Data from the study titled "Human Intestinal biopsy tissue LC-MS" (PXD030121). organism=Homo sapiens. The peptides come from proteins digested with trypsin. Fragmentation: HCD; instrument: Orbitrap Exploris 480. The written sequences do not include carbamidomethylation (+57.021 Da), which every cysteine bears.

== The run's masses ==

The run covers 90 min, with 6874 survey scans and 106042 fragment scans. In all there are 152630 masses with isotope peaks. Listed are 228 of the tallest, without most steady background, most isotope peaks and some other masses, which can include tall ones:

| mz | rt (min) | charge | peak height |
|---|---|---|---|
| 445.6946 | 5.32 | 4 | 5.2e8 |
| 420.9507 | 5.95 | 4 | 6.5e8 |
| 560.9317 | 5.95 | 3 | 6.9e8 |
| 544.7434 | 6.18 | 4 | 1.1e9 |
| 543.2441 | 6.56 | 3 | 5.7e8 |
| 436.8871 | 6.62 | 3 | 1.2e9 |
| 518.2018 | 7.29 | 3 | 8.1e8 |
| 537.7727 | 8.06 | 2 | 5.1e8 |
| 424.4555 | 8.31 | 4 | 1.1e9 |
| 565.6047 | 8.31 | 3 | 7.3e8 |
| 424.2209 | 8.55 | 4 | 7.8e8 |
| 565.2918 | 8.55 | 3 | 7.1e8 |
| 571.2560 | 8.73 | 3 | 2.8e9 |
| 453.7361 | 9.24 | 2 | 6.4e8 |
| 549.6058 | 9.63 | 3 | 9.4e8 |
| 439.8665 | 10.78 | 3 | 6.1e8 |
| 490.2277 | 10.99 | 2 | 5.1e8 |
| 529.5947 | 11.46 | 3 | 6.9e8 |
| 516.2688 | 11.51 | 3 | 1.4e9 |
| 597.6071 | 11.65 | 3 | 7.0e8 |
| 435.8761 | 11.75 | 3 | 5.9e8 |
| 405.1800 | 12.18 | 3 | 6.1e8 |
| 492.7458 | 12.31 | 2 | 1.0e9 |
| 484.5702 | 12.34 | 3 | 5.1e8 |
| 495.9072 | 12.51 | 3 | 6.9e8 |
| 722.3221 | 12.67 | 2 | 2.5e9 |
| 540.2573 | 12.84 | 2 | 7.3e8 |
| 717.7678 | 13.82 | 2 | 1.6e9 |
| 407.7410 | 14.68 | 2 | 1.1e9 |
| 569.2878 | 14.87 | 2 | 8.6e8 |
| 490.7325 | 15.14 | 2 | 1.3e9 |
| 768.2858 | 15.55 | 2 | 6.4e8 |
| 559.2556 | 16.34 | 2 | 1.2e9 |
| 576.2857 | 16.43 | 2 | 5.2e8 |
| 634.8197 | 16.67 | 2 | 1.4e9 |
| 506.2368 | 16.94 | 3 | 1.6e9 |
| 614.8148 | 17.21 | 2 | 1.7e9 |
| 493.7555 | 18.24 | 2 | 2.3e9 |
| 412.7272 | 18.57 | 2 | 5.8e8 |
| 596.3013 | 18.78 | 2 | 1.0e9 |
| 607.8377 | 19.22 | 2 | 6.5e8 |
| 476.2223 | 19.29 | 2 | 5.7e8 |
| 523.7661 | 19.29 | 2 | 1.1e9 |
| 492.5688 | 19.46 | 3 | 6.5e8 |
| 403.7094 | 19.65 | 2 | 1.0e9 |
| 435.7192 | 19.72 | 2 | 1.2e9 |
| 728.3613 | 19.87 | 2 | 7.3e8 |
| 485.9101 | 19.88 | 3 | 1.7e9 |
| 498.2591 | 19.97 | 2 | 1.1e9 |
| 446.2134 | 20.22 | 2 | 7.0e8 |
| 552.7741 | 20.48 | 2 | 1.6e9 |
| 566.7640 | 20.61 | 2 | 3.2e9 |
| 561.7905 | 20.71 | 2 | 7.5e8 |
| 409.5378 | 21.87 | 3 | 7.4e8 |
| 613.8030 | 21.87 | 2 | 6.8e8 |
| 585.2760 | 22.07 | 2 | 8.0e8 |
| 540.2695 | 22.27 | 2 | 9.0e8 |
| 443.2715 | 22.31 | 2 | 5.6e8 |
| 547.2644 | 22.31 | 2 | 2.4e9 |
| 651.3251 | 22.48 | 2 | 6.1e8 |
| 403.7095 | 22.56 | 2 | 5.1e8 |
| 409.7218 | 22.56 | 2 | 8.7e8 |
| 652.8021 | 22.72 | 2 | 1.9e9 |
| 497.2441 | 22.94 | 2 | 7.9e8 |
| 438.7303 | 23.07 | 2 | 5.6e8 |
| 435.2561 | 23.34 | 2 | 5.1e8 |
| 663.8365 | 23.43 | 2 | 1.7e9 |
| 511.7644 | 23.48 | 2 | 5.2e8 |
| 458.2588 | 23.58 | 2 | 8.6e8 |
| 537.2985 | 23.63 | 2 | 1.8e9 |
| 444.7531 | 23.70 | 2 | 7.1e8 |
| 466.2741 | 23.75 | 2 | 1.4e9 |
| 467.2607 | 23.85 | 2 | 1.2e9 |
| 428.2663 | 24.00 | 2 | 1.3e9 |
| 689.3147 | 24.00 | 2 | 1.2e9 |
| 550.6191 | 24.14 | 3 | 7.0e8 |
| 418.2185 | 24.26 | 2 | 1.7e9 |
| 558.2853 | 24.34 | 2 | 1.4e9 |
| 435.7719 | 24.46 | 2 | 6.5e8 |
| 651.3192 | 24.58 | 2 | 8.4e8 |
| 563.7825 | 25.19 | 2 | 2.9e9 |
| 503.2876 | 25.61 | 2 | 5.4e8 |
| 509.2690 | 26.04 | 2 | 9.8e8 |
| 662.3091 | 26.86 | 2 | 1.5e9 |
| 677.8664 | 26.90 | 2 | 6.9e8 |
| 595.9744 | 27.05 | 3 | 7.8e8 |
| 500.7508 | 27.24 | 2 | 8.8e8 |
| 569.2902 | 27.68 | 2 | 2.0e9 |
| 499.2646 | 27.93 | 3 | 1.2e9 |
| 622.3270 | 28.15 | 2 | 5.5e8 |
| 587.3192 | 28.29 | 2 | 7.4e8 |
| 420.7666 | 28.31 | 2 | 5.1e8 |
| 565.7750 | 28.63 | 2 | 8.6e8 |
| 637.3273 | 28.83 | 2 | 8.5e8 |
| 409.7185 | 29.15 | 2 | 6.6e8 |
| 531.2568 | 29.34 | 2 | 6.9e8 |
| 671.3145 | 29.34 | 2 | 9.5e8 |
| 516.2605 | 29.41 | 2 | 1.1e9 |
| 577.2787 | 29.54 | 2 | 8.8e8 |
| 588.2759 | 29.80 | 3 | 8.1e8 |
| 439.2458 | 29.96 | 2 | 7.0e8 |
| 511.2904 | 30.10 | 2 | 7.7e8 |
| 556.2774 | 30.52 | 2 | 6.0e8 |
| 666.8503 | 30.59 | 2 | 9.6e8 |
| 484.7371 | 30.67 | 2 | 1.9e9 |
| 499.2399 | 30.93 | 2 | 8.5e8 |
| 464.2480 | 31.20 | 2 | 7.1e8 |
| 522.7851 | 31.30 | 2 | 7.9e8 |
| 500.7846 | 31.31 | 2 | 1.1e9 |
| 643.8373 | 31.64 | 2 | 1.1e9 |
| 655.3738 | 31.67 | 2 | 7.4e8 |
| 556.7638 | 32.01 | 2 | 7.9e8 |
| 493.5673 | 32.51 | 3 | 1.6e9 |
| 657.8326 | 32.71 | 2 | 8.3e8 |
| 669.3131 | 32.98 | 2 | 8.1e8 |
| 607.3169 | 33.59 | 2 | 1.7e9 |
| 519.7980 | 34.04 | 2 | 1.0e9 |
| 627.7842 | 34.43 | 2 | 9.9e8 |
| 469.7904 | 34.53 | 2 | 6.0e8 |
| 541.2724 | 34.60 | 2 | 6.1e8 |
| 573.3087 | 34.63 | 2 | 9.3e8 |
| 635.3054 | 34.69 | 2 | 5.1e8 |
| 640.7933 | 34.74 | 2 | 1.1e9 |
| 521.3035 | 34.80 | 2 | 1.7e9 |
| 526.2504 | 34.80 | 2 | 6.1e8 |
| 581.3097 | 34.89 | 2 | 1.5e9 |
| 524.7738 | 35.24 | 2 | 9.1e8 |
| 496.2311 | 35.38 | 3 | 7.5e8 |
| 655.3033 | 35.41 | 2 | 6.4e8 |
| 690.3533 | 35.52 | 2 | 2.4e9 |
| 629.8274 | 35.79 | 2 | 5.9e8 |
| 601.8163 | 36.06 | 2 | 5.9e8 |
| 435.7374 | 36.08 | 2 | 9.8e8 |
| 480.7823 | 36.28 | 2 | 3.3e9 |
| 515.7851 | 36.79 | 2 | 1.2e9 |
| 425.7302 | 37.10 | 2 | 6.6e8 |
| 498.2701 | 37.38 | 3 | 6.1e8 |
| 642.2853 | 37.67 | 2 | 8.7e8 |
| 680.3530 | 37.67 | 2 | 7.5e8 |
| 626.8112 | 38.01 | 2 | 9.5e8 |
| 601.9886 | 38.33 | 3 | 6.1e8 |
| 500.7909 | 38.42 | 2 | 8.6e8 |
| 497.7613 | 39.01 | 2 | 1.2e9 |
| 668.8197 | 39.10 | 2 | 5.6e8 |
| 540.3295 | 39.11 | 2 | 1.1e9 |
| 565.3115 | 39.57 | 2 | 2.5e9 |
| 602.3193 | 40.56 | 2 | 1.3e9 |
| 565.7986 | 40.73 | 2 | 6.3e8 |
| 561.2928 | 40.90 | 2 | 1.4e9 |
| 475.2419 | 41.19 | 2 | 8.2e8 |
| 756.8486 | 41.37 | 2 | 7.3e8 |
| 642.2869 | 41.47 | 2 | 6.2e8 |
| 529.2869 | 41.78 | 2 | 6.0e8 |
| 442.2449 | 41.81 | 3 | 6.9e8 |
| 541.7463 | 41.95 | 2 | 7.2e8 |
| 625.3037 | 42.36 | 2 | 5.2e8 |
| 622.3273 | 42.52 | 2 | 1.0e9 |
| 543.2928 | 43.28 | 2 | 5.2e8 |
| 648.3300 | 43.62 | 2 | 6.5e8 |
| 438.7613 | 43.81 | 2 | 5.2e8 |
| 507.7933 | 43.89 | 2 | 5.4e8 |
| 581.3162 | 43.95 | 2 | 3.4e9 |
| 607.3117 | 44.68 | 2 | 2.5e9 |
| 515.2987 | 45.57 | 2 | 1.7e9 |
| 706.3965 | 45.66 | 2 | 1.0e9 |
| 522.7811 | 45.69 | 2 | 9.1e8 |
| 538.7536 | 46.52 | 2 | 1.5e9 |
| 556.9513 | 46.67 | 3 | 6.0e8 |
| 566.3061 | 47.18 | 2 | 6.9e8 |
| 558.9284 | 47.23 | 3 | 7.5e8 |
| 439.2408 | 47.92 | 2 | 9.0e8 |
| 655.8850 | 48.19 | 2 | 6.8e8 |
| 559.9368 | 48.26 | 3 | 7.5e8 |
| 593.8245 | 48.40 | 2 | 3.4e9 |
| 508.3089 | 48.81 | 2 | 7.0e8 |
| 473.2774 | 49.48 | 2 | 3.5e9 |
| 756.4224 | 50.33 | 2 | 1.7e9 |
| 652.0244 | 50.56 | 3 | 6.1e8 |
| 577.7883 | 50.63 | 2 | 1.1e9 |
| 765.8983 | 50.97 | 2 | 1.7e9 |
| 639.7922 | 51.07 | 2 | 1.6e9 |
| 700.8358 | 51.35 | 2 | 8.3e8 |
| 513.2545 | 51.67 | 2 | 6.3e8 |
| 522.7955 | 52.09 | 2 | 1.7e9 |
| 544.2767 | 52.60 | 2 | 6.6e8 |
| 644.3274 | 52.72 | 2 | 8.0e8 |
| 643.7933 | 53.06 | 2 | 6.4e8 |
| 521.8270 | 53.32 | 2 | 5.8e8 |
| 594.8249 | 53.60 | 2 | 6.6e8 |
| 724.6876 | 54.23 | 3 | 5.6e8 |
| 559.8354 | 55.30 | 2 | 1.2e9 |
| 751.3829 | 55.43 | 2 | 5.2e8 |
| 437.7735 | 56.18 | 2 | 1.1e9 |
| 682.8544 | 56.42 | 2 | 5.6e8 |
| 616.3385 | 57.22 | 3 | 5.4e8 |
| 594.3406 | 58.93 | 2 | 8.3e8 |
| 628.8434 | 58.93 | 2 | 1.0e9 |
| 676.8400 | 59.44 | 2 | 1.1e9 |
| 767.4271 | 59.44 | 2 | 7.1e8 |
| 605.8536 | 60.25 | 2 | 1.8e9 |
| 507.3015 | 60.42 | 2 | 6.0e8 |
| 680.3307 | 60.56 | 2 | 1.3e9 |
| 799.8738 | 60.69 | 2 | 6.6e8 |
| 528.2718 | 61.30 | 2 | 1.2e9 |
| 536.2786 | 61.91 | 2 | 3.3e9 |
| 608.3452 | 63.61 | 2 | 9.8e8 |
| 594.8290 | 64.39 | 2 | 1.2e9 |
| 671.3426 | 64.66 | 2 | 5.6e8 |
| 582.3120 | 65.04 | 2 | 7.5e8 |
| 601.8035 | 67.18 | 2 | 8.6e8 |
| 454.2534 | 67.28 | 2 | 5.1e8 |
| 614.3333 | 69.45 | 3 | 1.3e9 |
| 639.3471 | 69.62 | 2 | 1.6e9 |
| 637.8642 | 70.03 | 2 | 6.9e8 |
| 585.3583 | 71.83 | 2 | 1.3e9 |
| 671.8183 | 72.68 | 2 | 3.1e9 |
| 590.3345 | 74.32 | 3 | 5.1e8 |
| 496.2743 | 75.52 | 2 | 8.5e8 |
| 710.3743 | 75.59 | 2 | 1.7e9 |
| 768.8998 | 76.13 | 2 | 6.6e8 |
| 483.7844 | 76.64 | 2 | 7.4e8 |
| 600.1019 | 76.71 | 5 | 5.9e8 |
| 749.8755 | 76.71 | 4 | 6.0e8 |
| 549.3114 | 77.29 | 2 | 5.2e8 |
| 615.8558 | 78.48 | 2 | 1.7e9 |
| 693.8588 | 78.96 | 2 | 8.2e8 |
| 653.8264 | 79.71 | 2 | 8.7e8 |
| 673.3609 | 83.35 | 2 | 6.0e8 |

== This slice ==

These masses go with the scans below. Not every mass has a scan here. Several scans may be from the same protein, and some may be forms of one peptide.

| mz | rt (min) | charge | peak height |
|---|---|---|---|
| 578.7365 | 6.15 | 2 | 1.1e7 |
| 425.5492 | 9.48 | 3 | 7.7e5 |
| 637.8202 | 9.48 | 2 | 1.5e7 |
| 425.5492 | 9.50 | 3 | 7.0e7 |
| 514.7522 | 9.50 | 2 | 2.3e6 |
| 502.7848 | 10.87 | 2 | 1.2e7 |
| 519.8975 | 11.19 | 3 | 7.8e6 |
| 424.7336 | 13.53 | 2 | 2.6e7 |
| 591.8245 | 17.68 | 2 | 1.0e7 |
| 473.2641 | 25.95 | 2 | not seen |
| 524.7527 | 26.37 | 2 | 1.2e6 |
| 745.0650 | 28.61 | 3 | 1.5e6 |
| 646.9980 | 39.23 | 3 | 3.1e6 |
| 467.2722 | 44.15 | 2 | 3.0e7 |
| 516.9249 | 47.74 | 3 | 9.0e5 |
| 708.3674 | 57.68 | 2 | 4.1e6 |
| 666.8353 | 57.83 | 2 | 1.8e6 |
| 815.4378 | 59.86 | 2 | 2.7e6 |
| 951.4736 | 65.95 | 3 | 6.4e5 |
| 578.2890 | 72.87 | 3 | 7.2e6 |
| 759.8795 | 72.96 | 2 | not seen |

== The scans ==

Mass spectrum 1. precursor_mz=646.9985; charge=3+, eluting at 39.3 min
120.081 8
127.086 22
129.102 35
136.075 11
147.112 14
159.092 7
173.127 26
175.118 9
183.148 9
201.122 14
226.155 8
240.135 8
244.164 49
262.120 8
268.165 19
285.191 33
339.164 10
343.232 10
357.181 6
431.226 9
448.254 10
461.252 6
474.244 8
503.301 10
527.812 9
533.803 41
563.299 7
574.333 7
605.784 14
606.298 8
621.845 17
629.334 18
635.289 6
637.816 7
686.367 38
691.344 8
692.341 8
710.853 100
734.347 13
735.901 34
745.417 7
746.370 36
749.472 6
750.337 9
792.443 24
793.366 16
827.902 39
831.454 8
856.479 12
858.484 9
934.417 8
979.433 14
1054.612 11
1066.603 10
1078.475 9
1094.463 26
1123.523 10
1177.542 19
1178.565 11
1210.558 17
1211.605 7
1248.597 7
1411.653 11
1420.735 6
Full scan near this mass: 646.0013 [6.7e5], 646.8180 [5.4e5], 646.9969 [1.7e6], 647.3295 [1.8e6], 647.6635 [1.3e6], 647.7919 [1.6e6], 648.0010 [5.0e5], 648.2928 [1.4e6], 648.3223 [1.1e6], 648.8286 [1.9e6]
Peaks accounted for:
mz,ion
147.112,y1 +K
244.164,y2 +P
343.232,y3 +V
686.367,y6 +EVD
1123.523,y11
1210.558,y12 +S
605.784,y12++
710.853,y14++ +PI
746.370,y15++ +A
827.902,y16++ +Y
285.191,b2 +IK(carb)
448.254,b3 +Y
129.102,y1-H2O
226.155,y2-H2O
268.165,b2-NH3
431.226,b3-NH3
173.127,int(IS-CO)
201.122,int(IS)
136.075,immonium Y
Likeliest peptide: IK(carb)YAPISGGDHAEVDVPK
Chance of being right: 90%

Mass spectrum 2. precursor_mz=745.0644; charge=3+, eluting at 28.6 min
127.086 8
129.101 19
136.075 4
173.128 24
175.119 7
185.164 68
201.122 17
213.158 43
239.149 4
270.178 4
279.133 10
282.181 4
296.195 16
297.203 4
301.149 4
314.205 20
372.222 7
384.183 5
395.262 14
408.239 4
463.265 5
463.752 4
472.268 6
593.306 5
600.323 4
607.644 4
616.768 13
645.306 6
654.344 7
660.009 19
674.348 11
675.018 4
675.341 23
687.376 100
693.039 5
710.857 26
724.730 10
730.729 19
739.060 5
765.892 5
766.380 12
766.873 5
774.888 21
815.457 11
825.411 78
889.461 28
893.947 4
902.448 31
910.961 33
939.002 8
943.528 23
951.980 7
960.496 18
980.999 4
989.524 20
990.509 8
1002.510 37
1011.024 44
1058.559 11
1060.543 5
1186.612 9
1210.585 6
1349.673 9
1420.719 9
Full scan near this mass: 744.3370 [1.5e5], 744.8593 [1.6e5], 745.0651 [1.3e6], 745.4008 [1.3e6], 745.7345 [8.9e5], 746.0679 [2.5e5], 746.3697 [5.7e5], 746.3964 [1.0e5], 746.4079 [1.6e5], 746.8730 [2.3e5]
Peaks accounted for:
mz,ion
175.119,y1 +R
687.376,y7
408.239,y8++ +K
943.528,y9 +Q
472.268,y9++
1058.559,y10 +D
1186.612,y11 +Q
1349.673,y12 +Y
675.341,y12++
1420.719,y13 +A
710.857,y13++
774.888,y14++ +Q
825.411,y15++ +T
910.961,y16++ +K(carb)
960.496,y17++ +V
1011.024,y18++ +T
674.348,y18+++
1060.543,y19++ +V
213.158,b2 +IV
314.205,b3 +T
463.265,y9-H2O++
463.752,y9-NH3++
765.892,y14-H2O++
766.380,y14-NH3++
902.448,y16-NH3++
951.980,y17-NH3++
1002.510,y18-NH3++
296.195,b3-H2O
395.262,b4-H2O
185.164,a2
739.060,precursor-H2O+++
173.128,int(VT-CO)
201.122,int(VT)
301.149,int(TQA)
372.222,int(TVK(carb))
136.075,immonium Y
Likeliest peptide: IVTVK(carb)TQAYQDQKPGTSGLR
Chance of being right: 90%

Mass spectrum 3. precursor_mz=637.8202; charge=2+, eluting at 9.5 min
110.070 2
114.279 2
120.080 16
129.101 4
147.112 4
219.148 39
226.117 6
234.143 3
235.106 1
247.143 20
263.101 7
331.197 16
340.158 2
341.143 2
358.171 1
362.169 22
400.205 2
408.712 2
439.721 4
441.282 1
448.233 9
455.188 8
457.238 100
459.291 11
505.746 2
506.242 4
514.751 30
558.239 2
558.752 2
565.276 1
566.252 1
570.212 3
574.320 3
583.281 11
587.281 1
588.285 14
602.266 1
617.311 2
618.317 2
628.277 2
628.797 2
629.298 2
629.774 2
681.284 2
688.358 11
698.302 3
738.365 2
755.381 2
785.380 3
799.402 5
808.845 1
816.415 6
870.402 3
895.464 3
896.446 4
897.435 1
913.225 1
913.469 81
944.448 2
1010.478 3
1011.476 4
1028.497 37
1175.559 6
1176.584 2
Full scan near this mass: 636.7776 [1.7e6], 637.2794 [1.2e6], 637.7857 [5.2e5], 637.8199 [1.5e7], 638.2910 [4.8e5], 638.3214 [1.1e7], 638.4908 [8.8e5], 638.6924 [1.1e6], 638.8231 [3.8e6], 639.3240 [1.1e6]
Peaks accounted for:
mz,ion
147.112,y1 +K
234.143,y2 +S
331.197,y3 +P
459.291,y4 +K
574.320,y5 +D
688.358,y6 +N
816.415,y7 +Q
408.712,y7++
913.469,y8 +P
457.238,y8++
1028.497,y9 +D
514.751,y9++
1175.559,y10 +F
588.285,y10++
247.143,b2 +VF
362.169,b3 +D
587.281,b5 +PQ
944.448,b8 +NDK
129.101,y1-H2O
441.282,y4-H2O
895.464,y8-H2O
896.446,y8-NH3
448.233,y8-H2O++
1010.478,y9-H2O
1011.476,y9-NH3
505.746,y9-H2O++
506.242,y9-NH3++
219.148,a2
226.117,int(PQ)
235.106,int(FD-CO)
263.101,int(FD)
340.158,int(PQN)
341.143,int(DPQ)
358.171,int(NDK)
455.188,int(DPQN)
583.281,int(PQNDK)
120.080,immonium F
Likeliest peptide: VFDPQNDKPSK
Chance of being right: 99%

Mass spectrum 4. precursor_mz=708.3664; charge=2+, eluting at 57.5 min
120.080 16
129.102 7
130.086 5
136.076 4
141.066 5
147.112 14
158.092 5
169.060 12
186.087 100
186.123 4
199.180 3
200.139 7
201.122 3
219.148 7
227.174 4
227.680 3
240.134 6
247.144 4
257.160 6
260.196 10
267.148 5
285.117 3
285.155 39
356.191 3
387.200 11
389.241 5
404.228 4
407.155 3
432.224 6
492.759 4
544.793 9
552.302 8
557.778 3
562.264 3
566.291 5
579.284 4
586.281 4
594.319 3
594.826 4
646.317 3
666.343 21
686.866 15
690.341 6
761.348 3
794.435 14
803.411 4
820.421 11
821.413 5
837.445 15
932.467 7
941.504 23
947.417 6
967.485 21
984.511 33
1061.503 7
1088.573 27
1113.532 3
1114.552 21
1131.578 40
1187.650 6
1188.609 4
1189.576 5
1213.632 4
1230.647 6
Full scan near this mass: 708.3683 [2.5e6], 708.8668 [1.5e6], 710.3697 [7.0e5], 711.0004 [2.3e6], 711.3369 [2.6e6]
Peaks accounted for:
mz,ion
147.112,y1 +K
260.196,y2 +I
389.241,y3 +E
552.302,y4 +Y
666.343,y5 +N
837.445,y6 +K(carb)
984.511,y7 +F
492.759,y7++
1131.578,y8 +F
566.291,y8++
1230.647,y9 +V
186.087,b2 +AN
285.155,b3 +V
432.224,b4 +F
129.102,y1-H2O
130.086,y1-NH3
820.421,y6-NH3
967.485,y7-NH3
1114.552,y8-NH3
557.778,y8-NH3++
1213.632,y9-NH3
169.060,b2-NH3
267.148,b3-H2O
562.264,b5-NH3
158.092,a2
257.160,a3
404.228,a4
219.148,int(VF-CO)
247.144,int(VF)
407.155,int(NYE)
120.080,immonium F
136.076,immonium Y
Likeliest peptide: ANVFFK(carb)NYEIK
Chance of being right: 90%

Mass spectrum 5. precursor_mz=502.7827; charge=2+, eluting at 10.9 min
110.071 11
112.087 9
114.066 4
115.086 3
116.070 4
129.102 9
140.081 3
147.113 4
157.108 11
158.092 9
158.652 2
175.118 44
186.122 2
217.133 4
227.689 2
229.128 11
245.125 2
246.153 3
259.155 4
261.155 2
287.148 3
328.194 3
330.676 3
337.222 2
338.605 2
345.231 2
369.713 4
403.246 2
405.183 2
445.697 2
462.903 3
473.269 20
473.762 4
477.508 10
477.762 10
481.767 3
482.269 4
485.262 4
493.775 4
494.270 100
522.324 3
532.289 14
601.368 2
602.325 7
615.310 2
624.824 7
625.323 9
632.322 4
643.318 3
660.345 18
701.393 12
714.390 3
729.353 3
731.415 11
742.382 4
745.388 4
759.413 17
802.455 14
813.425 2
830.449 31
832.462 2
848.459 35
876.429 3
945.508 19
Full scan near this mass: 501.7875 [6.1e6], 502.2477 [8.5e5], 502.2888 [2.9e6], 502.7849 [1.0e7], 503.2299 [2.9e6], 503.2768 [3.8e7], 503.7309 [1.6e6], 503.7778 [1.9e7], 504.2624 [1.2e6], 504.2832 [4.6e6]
Peaks accounted for:
mz,ion
175.118,y1 +R
246.153,y2 +A
602.325,y5 +EQV
701.393,y6 +V
848.459,y7 +F
403.246,b3 +RFV
532.289,b4 +E
660.345,b5 +Q
330.676,b5++
759.413,b6 +V
830.449,b7 +A
157.108,y1-H2O
158.092,y1-NH3
229.128,y2-NH3
328.194,y3-NH3
287.148,b2-NH3
643.318,b5-NH3
742.382,b6-NH3
813.425,b7-NH3
731.415,a6
802.455,a7
493.775,precursor-H2O++
494.270,precursor-NH3++
112.087,immonium R-NH3
Likeliest peptide: RFVEQVAR
Chance of being right: 99%

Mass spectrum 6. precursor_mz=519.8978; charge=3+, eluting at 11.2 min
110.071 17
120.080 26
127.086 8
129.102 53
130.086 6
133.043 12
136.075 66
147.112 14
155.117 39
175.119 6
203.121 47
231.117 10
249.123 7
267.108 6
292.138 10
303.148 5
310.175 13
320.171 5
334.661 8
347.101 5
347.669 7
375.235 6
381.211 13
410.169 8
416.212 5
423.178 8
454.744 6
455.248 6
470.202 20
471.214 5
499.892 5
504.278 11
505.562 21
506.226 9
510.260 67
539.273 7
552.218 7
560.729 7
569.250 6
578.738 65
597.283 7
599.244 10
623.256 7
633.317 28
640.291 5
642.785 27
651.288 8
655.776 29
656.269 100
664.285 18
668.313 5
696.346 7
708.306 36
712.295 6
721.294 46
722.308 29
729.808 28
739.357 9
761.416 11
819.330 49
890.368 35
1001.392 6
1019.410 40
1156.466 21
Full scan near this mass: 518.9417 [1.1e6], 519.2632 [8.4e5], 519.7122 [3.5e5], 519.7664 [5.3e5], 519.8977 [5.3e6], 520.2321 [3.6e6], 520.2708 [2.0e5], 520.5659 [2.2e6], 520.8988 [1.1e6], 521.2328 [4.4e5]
Peaks accounted for:
mz,ion
147.112,y1 +K
310.175,y2 +Y
470.202,y3 +C
599.244,y4 +E
656.269,y5 +G
819.330,y6 +Y
410.169,y6++
890.368,y7 +A
1019.410,y8 +E
1156.466,y9 +H
578.738,y9++
664.285,y10++ +K(carb)
729.808,y11++ +M
231.117,b2 +VM
539.273,b4 +K(carb)H
668.313,b5 +E
334.661,b5++
739.357,b6 +A
129.102,y1-H2O
130.086,y1-NH3
1001.392,y8-H2O
655.776,y10-NH3++
721.294,y11-NH3++
651.288,b5-NH3
471.214,b8-H2O++
203.121,a2
267.108,int(HE)
303.148,int(MK(carb))
347.101,int(GEC)
569.250,int(MK(carb)HE)
110.071,immonium H
133.043,immonium C(cam)
136.075,immonium Y
Likeliest peptide: VMK(carb)HEAYGECYK
Chance of being right: 85%
Other possibilities: (carb)-VMKHEAYGECYK 5%
The fragments leave the site open.

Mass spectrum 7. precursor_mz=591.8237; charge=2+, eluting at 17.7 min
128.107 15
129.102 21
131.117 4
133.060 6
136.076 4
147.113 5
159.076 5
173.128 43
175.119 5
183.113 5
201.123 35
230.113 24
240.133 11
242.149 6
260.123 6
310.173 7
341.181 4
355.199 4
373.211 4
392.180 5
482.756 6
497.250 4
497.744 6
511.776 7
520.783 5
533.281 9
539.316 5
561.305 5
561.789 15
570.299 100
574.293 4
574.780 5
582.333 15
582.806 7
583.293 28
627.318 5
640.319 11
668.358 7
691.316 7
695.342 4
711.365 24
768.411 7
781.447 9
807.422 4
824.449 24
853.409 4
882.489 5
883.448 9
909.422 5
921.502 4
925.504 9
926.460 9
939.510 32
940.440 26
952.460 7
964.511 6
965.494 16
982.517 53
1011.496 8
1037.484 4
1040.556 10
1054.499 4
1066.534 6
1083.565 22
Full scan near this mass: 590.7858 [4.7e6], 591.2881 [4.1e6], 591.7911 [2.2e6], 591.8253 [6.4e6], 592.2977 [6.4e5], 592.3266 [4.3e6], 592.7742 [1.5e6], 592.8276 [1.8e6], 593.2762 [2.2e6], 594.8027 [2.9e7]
Peaks accounted for:
mz,ion
147.113,y1 +K
310.173,y2 +Y
711.365,y5 +ETK(carb)
824.449,y6 +L
925.504,y7 +T
982.517,y8 +G
1083.565,y9 +T
201.123,b2 +VT
129.102,y1-H2O
807.422,y6-NH3
964.511,y8-H2O
965.494,y8-NH3
482.756,y8-H2O++
1066.534,y9-NH3
533.281,y9-H2O++
183.113,b2-H2O
240.133,b3-H2O
341.181,b4-H2O
173.128,a2
159.076,int(TG)
260.123,int(TGT)
136.076,immonium Y
Likeliest peptide: VTGTLETK(carb)YK
Chance of being right: 90%

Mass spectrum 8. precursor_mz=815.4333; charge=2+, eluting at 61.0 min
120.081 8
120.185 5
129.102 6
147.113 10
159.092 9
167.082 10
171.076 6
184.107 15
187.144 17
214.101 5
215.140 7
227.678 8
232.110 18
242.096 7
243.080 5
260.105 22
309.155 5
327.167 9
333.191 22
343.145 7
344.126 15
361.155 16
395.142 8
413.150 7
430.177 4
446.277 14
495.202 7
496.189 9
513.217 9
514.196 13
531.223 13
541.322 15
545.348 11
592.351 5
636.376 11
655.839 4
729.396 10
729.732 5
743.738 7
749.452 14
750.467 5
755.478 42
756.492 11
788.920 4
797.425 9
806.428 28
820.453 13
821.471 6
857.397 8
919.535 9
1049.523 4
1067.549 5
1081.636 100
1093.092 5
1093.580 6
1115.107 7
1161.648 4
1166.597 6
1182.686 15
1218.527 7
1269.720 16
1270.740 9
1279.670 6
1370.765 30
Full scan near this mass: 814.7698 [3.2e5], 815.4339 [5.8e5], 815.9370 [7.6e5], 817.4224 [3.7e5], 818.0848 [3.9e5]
Peaks accounted for:
mz,ion
147.113,y1 +K
333.191,y2 +W
446.277,y3 +I
545.348,y4 +V
755.478,y6 +PI
1081.636,y9 +PTQ
541.322,y9++
1182.686,y10 +T
1269.720,y11 +S
1370.765,y12 +T
260.105,b2 +QM
361.155,b3 +T
129.102,y1-H2O
242.096,b2-H2O
243.080,b2-NH3
343.145,b3-H2O
344.126,b3-NH3
430.177,b4-H2O
531.223,b5-H2O
1166.597,b11-H2O
1279.670,b12-H2O
232.110,a2
806.428,precursor-H2O++
309.155,int(PTQ-H2O)
327.167,int(PTQ)
159.092,immonium W
Likeliest peptide: QMTSTPTQPIVIWK
Chance of being right: 99%

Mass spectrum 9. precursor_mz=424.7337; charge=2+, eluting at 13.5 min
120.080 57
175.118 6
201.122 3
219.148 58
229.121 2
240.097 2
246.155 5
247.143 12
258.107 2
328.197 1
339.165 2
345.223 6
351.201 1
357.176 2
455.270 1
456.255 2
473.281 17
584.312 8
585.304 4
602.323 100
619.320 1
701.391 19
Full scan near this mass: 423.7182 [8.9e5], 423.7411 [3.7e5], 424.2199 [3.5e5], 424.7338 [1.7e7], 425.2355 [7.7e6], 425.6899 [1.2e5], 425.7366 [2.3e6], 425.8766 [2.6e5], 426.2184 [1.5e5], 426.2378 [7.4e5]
Relative to scan 5, this peptide measures about 156.10 Da lighter. Shared peaks include scan 5's y1, y2, y5 and y6. Shifted by that mass: that scan's b3 to 247.143 (b2 here).
Peaks accounted for:
mz,ion
175.118,y1 +R
246.155,y2 +A
345.223,y3 +V
473.281,y4 +Q
602.323,y5 +E
701.391,y6 +V
351.201,y6++
247.143,b2 +FV
328.197,y3-NH3
455.270,y4-H2O
456.255,y4-NH3
584.312,y5-H2O
585.304,b5-H2O
219.148,a2
240.097,int(EQ-H2O)
258.107,int(EQ)
339.165,int(VEQ-H2O)
357.176,int(VEQ)
120.080,immonium F
Likeliest peptide: FVEQVAR
Chance of being right: 99%

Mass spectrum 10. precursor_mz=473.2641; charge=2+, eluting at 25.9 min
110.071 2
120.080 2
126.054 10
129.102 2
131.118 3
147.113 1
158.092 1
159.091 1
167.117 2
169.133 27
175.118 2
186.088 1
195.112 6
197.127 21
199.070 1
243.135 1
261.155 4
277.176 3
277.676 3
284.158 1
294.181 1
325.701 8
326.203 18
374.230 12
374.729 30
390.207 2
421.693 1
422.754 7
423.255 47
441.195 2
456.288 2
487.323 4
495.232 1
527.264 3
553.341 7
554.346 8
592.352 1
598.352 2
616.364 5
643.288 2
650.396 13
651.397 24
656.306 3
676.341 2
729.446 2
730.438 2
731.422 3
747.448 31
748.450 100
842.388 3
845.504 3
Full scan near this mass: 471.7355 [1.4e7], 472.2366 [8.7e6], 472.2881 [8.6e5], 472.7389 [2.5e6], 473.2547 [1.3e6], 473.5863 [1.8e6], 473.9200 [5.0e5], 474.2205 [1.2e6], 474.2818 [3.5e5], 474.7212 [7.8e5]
Peaks accounted for:
mz,ion
147.113,y1 +K
261.155,y2 +N
487.323,y4 +II
616.364,y5 +E
729.446,y6 +I
129.102,y1-H2O
598.352,y5-H2O
199.070,b2-H2O
441.195,b4-H2O
Likeliest peptide: ESIEIINK
Chance of being right: 90%
Further peaks fit a co-eluting peptide: VPPPPPIAR, 2+, precursor 472.29. Ions: y1 175.118, b2 197.127, b3 294.181, y5 553.341, y6 650.396, y7 747.448

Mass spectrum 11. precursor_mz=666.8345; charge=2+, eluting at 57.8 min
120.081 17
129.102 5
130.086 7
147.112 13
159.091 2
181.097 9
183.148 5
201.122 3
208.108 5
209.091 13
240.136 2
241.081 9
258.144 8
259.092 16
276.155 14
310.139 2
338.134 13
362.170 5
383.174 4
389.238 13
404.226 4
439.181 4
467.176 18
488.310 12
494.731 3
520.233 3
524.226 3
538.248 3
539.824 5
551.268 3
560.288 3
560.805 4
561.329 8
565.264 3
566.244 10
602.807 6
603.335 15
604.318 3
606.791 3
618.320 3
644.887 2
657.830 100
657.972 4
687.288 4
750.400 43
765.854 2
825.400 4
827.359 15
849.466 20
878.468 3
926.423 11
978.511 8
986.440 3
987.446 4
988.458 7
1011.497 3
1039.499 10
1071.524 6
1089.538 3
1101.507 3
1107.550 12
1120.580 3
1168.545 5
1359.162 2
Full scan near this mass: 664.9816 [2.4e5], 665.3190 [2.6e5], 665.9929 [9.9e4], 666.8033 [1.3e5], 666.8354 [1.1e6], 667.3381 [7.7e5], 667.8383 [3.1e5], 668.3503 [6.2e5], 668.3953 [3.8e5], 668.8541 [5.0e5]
Peaks accounted for:
mz,ion
147.112,y1 +K
276.155,y2 +E
389.238,y3 +L
488.310,y4 +V
603.335,y5 +D
750.400,y6 +F
849.466,y7 +V
978.511,y8 +E
1107.550,y9 +E
602.807,y10++ +P
129.102,y1-H2O
130.086,y1-NH3
258.144,y2-H2O
1089.538,y9-H2O
208.108,b2-H2O
209.091,b2-NH3
338.134,b3-NH3
467.176,b4-NH3
565.264,b5-H2O
566.244,b5-NH3
827.359,b7-H2O
926.423,b8-H2O
1039.499,b9-H2O
1168.545,b10-H2O
657.830,precursor-H2O++
241.081,int(EE-H2O)
259.092,int(EE)
362.170,int(VFD)
120.081,immonium F
Likeliest peptide: QPEEVFDVLEK
Chance of being right: 99%

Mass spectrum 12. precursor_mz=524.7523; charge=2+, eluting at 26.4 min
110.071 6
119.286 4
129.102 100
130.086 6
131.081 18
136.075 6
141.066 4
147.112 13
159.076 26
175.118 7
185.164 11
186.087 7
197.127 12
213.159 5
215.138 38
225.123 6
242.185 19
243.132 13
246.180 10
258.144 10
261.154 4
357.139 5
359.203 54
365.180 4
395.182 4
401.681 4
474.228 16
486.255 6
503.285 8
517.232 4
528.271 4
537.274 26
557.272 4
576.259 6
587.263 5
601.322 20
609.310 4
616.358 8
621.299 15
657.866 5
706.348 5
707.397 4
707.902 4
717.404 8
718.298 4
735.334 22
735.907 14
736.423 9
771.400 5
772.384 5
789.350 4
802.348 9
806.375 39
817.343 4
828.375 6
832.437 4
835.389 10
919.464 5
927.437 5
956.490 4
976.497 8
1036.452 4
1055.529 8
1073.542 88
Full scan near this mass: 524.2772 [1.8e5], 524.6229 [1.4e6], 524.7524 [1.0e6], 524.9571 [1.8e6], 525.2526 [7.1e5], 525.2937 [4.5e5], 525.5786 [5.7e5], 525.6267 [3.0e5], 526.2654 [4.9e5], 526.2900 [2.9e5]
Peaks accounted for:
mz,ion
175.118,y1 +R
359.203,y3 +PS
474.228,y4 +D
621.299,y5 +F
735.334,y6 +N
806.375,y7 +A
919.464,y8 +L
243.132,b2 +EL
789.350,y7-NH3
395.182,y7-NH3++
225.123,b2-H2O
557.272,b5-H2O
215.138,a2
Likeliest peptide: ELANFDPSR
Chance of being right: 99%

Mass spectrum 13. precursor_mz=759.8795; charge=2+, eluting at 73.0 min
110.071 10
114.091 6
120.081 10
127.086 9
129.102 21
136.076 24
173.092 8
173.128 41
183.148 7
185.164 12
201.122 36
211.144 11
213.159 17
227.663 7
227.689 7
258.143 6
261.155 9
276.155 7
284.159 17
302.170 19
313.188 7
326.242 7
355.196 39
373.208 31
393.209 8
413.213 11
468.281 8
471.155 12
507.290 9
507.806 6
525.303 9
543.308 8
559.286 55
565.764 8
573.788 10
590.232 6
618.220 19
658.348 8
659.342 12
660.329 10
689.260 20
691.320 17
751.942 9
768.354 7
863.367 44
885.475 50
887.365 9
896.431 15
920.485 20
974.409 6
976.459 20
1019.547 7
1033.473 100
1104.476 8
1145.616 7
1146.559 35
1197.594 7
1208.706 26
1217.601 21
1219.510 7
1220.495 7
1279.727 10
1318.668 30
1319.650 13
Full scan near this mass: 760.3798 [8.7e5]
Peaks accounted for:
mz,ion
276.155,y2 +EK
413.213,y3 +H
691.320,y5 +MF
863.367,y7 +GD
976.459,y8 +I
1033.473,y9 +G
1146.559,y10 +I
573.788,y10++
1217.601,y11 +A
201.122,b2 +TV
302.170,b3 +T
373.208,b4 +A
543.308,b6 +IG
129.102,y1-H2O
258.143,y2-H2O
284.159,b3-H2O
355.196,b4-H2O
468.281,b5-H2O
525.303,b6-H2O
173.128,a2
173.092,int(TA)
110.071,immonium H
120.081,immonium F
Likeliest peptide: TVTAIGIGDMFHEK
Chance of being right: 99%

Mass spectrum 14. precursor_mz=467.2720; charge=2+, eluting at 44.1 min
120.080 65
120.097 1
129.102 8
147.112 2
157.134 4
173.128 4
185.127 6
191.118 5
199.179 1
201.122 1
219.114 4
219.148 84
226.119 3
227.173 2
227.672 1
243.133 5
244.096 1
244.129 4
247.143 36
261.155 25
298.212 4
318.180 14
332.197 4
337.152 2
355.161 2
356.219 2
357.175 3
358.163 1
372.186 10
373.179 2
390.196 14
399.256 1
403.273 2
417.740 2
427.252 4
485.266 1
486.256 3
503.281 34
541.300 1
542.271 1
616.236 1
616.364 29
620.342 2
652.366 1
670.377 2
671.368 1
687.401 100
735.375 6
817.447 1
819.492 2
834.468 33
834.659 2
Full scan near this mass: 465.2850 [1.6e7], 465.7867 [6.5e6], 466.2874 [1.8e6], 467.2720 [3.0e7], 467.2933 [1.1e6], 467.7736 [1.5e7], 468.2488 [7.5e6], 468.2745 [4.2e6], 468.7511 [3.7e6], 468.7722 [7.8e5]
Peaks accounted for:
mz,ion
147.112,y1 +K
261.155,y2 +N
390.196,y3 +E
503.281,y4 +L
616.364,y5 +I
687.401,y6 +A
834.468,y7 +F
417.740,y7++
247.143,b2 +VF
318.180,b3 +A
129.102,y1-H2O
244.129,y2-NH3
372.186,y3-H2O
485.266,y4-H2O
486.256,y4-NH3
670.377,y6-NH3
817.447,y7-NH3
219.148,a2
157.134,int(AI-CO)
185.127,int(AI)
191.118,int(FA-CO)
199.179,int(IL-CO)
219.114,int(FA)
227.173,int(IL)
243.133,int(LE)
298.212,int(AIL)
332.197,int(FAI)
356.219,int(ILE)
357.175,int(LEN)
427.252,int(AILE)
120.080,immonium F
Likeliest peptide: VFAILENK
Chance of being right: 99%

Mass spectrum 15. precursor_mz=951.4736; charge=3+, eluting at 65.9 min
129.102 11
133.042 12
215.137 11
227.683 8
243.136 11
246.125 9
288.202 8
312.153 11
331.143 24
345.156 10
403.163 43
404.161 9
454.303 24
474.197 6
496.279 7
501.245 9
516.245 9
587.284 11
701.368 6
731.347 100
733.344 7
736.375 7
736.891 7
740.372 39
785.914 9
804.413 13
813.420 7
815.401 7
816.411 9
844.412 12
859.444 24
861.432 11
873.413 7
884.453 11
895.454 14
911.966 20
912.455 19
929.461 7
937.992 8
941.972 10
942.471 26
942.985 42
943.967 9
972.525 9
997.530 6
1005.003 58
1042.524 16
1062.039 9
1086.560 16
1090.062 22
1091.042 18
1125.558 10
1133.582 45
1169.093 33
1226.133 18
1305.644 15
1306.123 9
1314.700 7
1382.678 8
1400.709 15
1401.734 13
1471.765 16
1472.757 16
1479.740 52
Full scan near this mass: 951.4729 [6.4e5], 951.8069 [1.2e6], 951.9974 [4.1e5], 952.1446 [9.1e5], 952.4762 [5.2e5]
Peaks accounted for:
mz,ion
454.303,y4
813.420,y7 +AQC
884.453,y8 +A
997.530,y9 +L
1382.678,y12 +PQC
1479.740,y13 +P
740.372,y13++
804.413,y14++ +K
861.432,y15++ +N
911.966,y16++ +T
1005.003,y17++ +W
1090.062,y19++ +GI
1133.582,y20++ +S
1169.093,y21++ +A
1305.644,y23++ +CL
243.136,b2 +LE
403.163,b3 +C
516.245,b4 +L
587.284,b5 +A
731.347,b7 +SG
844.412,b8 +I
129.102,y1-H2O
215.137,a2
345.156,int(CLA)
474.197,int(ECLA)
133.042,immonium C(cam)
Likeliest peptide: LECLASGIWTNKPPQCLAAQCPPLK
Chance of being right: 99%

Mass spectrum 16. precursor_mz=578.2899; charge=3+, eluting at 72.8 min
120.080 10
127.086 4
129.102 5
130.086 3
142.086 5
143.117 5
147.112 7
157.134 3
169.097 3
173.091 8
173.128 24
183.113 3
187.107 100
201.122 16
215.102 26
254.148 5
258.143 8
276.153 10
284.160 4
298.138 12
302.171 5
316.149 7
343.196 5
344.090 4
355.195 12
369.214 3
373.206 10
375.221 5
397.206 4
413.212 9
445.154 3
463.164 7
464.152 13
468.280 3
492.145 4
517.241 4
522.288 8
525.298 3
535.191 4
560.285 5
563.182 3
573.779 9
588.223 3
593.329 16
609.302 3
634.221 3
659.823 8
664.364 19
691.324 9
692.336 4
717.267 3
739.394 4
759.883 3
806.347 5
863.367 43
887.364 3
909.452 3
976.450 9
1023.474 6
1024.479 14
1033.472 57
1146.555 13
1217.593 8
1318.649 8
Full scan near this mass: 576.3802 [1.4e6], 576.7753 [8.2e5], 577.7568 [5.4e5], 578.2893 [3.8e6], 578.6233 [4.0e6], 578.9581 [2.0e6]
Against scan 13, this peptide measures about 214.10 Da heavier. Recurring here: that scan's y3, y5, y7, y8, y9, y10, y10++ and y11.
Peaks accounted for:
mz,ion
147.112,y1 +K
276.153,y2 +E
413.212,y3 +H
560.285,y4 +F
691.324,y5 +M
806.347,y6 +D
863.367,y7 +G
976.450,y8 +I
1033.472,y9 +G
517.241,y9++
1146.555,y10 +I
573.779,y10++
1217.593,y11 +A
609.302,y11++
1318.649,y12 +T
659.823,y12++
759.883,y14++ +TV
215.102,b2 +DV
316.149,b3 +T
129.102,y1-H2O
130.086,y1-NH3
258.143,y2-H2O
298.138,b3-H2O
397.206,b4-H2O
739.394,b8-H2O
187.107,a2
173.091,int(TA)
173.128,int(VT-CO)
183.113,int(VT-H2O)
201.122,int(VT)
284.160,int(TVT-H2O)
302.171,int(TVT)
343.196,int(TAIG)
373.206,int(TVTA)
120.080,immonium F
Likeliest peptide: DVTVTAIGIGDMFHEK
Chance of being right: 99%

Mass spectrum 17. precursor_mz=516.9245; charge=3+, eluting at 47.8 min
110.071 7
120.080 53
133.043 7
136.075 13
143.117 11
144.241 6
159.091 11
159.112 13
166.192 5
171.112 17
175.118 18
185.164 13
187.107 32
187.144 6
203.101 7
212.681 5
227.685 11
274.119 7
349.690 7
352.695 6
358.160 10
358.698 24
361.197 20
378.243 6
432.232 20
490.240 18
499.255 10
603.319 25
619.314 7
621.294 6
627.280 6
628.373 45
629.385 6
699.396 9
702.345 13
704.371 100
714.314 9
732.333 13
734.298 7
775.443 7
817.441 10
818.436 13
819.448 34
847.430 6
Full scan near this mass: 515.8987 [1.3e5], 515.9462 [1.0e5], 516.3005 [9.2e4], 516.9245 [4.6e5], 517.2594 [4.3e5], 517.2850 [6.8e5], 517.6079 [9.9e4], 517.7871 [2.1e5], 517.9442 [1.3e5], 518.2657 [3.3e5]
Peaks accounted for:
mz,ion
175.118,y1 +R
361.197,y2 +W
490.240,y3 +E
603.319,y4 +L
704.371,y5 +T
352.695,y5++
187.107,b2 +VS
627.280,b6-H2O
159.112,a2
159.091,immonium W
Likeliest peptide: VSQTDNSITLEWR
Chance of being right: 99%

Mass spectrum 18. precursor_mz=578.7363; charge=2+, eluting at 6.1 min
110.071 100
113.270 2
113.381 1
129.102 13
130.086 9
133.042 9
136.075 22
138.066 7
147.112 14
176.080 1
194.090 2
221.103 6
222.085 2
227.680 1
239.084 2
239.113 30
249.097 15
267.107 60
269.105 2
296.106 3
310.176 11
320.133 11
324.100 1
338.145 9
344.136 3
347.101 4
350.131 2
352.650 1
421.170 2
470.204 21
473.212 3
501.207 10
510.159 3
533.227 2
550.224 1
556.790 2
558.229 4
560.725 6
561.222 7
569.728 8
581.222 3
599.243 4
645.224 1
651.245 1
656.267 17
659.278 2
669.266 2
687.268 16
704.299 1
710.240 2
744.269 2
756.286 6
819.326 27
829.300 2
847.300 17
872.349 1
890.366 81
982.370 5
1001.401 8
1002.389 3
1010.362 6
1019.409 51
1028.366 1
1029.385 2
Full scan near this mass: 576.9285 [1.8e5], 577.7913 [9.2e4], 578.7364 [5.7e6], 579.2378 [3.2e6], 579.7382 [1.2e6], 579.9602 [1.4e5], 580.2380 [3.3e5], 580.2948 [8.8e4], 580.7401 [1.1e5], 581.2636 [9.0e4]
Against scan 6, this peptide measures about 401.21 Da lighter. Recurring here: that scan's y1, y2, y3, y4, y5, y6, y7 and y8. Moved by the same mass: scan 6's b5 to 267.107 (b2 here), b6 to 338.145 (b3 here).
Peaks accounted for:
mz,ion
147.112,y1 +K
310.176,y2 +Y
470.204,y3 +C
599.243,y4 +E
656.267,y5 +G
819.326,y6 +Y
890.366,y7 +A
1019.409,y8 +E
267.107,b2 +HE
338.145,b3 +A
501.207,b4 +Y
558.229,b5 +G
687.268,b6 +E
344.136,b6++
847.300,b7 +C
1010.362,b8 +Y
129.102,y1-H2O
130.086,y1-NH3
872.349,y7-H2O
1001.401,y8-H2O
1002.389,y8-NH3
249.097,b2-H2O
320.133,b3-H2O
669.266,b6-H2O
239.113,a2
473.212,a4
659.278,a6
982.370,a8
569.728,precursor-H2O++
296.106,int(CY-CO)
324.100,int(CY)
347.101,int(GEC)
350.131,int(YGE)
421.170,int(EAYG)
510.159,int(YGEC)
110.071,immonium H
133.042,immonium C(cam)
136.075,immonium Y
Likeliest peptide: HEAYGECYK
Chance of being right: 99%

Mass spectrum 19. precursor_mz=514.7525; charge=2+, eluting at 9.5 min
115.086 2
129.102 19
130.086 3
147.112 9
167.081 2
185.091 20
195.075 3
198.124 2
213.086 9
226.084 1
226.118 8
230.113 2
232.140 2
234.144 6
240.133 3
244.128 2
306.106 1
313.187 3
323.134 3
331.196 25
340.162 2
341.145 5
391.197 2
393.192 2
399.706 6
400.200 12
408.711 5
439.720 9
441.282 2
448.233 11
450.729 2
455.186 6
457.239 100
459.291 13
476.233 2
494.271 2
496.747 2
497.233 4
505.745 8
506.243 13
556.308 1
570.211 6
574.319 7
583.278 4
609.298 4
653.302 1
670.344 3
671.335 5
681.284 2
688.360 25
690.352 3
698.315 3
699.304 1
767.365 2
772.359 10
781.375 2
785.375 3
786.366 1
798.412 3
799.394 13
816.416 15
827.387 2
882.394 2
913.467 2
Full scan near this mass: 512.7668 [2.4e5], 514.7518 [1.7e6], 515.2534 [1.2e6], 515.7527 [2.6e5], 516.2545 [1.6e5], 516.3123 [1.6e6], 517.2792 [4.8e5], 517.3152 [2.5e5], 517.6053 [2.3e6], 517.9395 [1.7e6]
Against scan 3, this peptide measures about 246.14 Da lighter. The two peak together, so the shorter may have broken off the longer in the ion source. Recurring here: scan 3's y3, y4, y5, y6, y7, y7++, y8 and y8++. Shifted by that mass: scan 3's b5 to 341.145 (b3 here).
Peaks accounted for:
mz,ion
147.112,y1 +K
234.144,y2 +S
331.196,y3 +P
459.291,y4 +K
574.319,y5 +D
688.360,y6 +N
816.416,y7 +Q
408.711,y7++
913.467,y8 +P
457.239,y8++
213.086,b2 +DP
341.145,b3 +Q
455.186,b4 +N
570.211,b5 +D
882.394,b8 +KPS
129.102,y1-H2O
130.086,y1-NH3
313.187,y3-H2O
441.282,y4-H2O
556.308,y5-H2O
670.344,y6-H2O
671.335,y6-NH3
798.412,y7-H2O
799.394,y7-NH3
399.706,y7-H2O++
400.200,y7-NH3++
448.233,y8-H2O++
195.075,b2-H2O
323.134,b3-H2O
681.284,b6-NH3
185.091,a2
505.745,precursor-H2O++
506.243,precursor-NH3++
198.124,int(PQ-CO)
226.118,int(PQ)
244.128,int(DK)
340.162,int(PQN)
583.278,int(PQNDK)
Likeliest peptide: DPQNDKPSK
Chance of being right: 99%

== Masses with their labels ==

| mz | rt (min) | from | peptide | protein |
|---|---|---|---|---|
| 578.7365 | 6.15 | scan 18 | HEAYGECYK | COL6A2 |
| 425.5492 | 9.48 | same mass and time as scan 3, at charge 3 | VFDPQNDKPSK | ARPC3 |
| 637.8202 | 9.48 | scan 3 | VFDPQNDKPSK | ARPC3 |
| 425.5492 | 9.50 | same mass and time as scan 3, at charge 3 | VFDPQNDKPSK | ARPC3 |
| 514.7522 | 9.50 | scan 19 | DPQNDKPSK | ARPC3 |
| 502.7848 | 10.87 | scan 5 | RFVEQVAR | COL6A2 |
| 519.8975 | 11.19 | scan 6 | VMK(carb)HEAYGECYK (site uncertain) | COL6A2 |
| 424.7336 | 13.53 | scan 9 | FVEQVAR | COL6A2 |
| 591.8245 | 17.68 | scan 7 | VTGTLETK(carb)YK | VDAC2 |
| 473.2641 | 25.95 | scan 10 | ESIEIINK | OAT |
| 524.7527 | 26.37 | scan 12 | ELANFDPSR | LSR |
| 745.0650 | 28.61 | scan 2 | IVTVK(carb)TQAYQDQKPGTSGLR | PGM1 |
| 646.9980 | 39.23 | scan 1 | IK(carb)YAPISGGDHAEVDVPK | TNC |
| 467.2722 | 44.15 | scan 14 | VFAILENK | TNC |
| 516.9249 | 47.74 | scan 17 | VSQTDNSITLEWR | TNC |
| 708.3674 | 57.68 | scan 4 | ANVFFK(carb)NYEIK | ARPC3 |
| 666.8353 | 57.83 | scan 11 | QPEEVFDVLEK | STK4 (or a close relative) |
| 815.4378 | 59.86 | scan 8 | QMTSTPTQPIVIWK | LSR |
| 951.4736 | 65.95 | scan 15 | LECLASGIWTNKPPQCLAAQCPPLK | SELP |
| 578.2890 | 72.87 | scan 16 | DVTVTAIGIGDMFHEK | COL6A2 |
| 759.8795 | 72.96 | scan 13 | TVTAIGIGDMFHEK | COL6A2 |

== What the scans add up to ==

- Scans 1, 14 and 17: 3 peptides of Tenascin (TNC, P24821). These scans cover residues 692-699, 902-914 and 925-942 of its 2201 residues.
- Scans 3, 4 and 19: 3 peptides of Actin-related protein 2/3 complex subunit 3 (ARPC3, O15145). These scans cover residues 51-61 and 148-158 of its 178 residues.
- Scans 5, 6, 9, 13, 16 and 18: 6 peptides of Collagen alpha-2(VI) chain (COL6A2, P12110). These scans cover residues 237-248, 751-766 and 854-861 of its 1019 residues.
- Scans 8 and 12: 2 peptides of Lipolysis-stimulated lipoprotein receptor (LSR, Q86X29). These scans cover residues 114-127 and 411-419 of its 649 residues.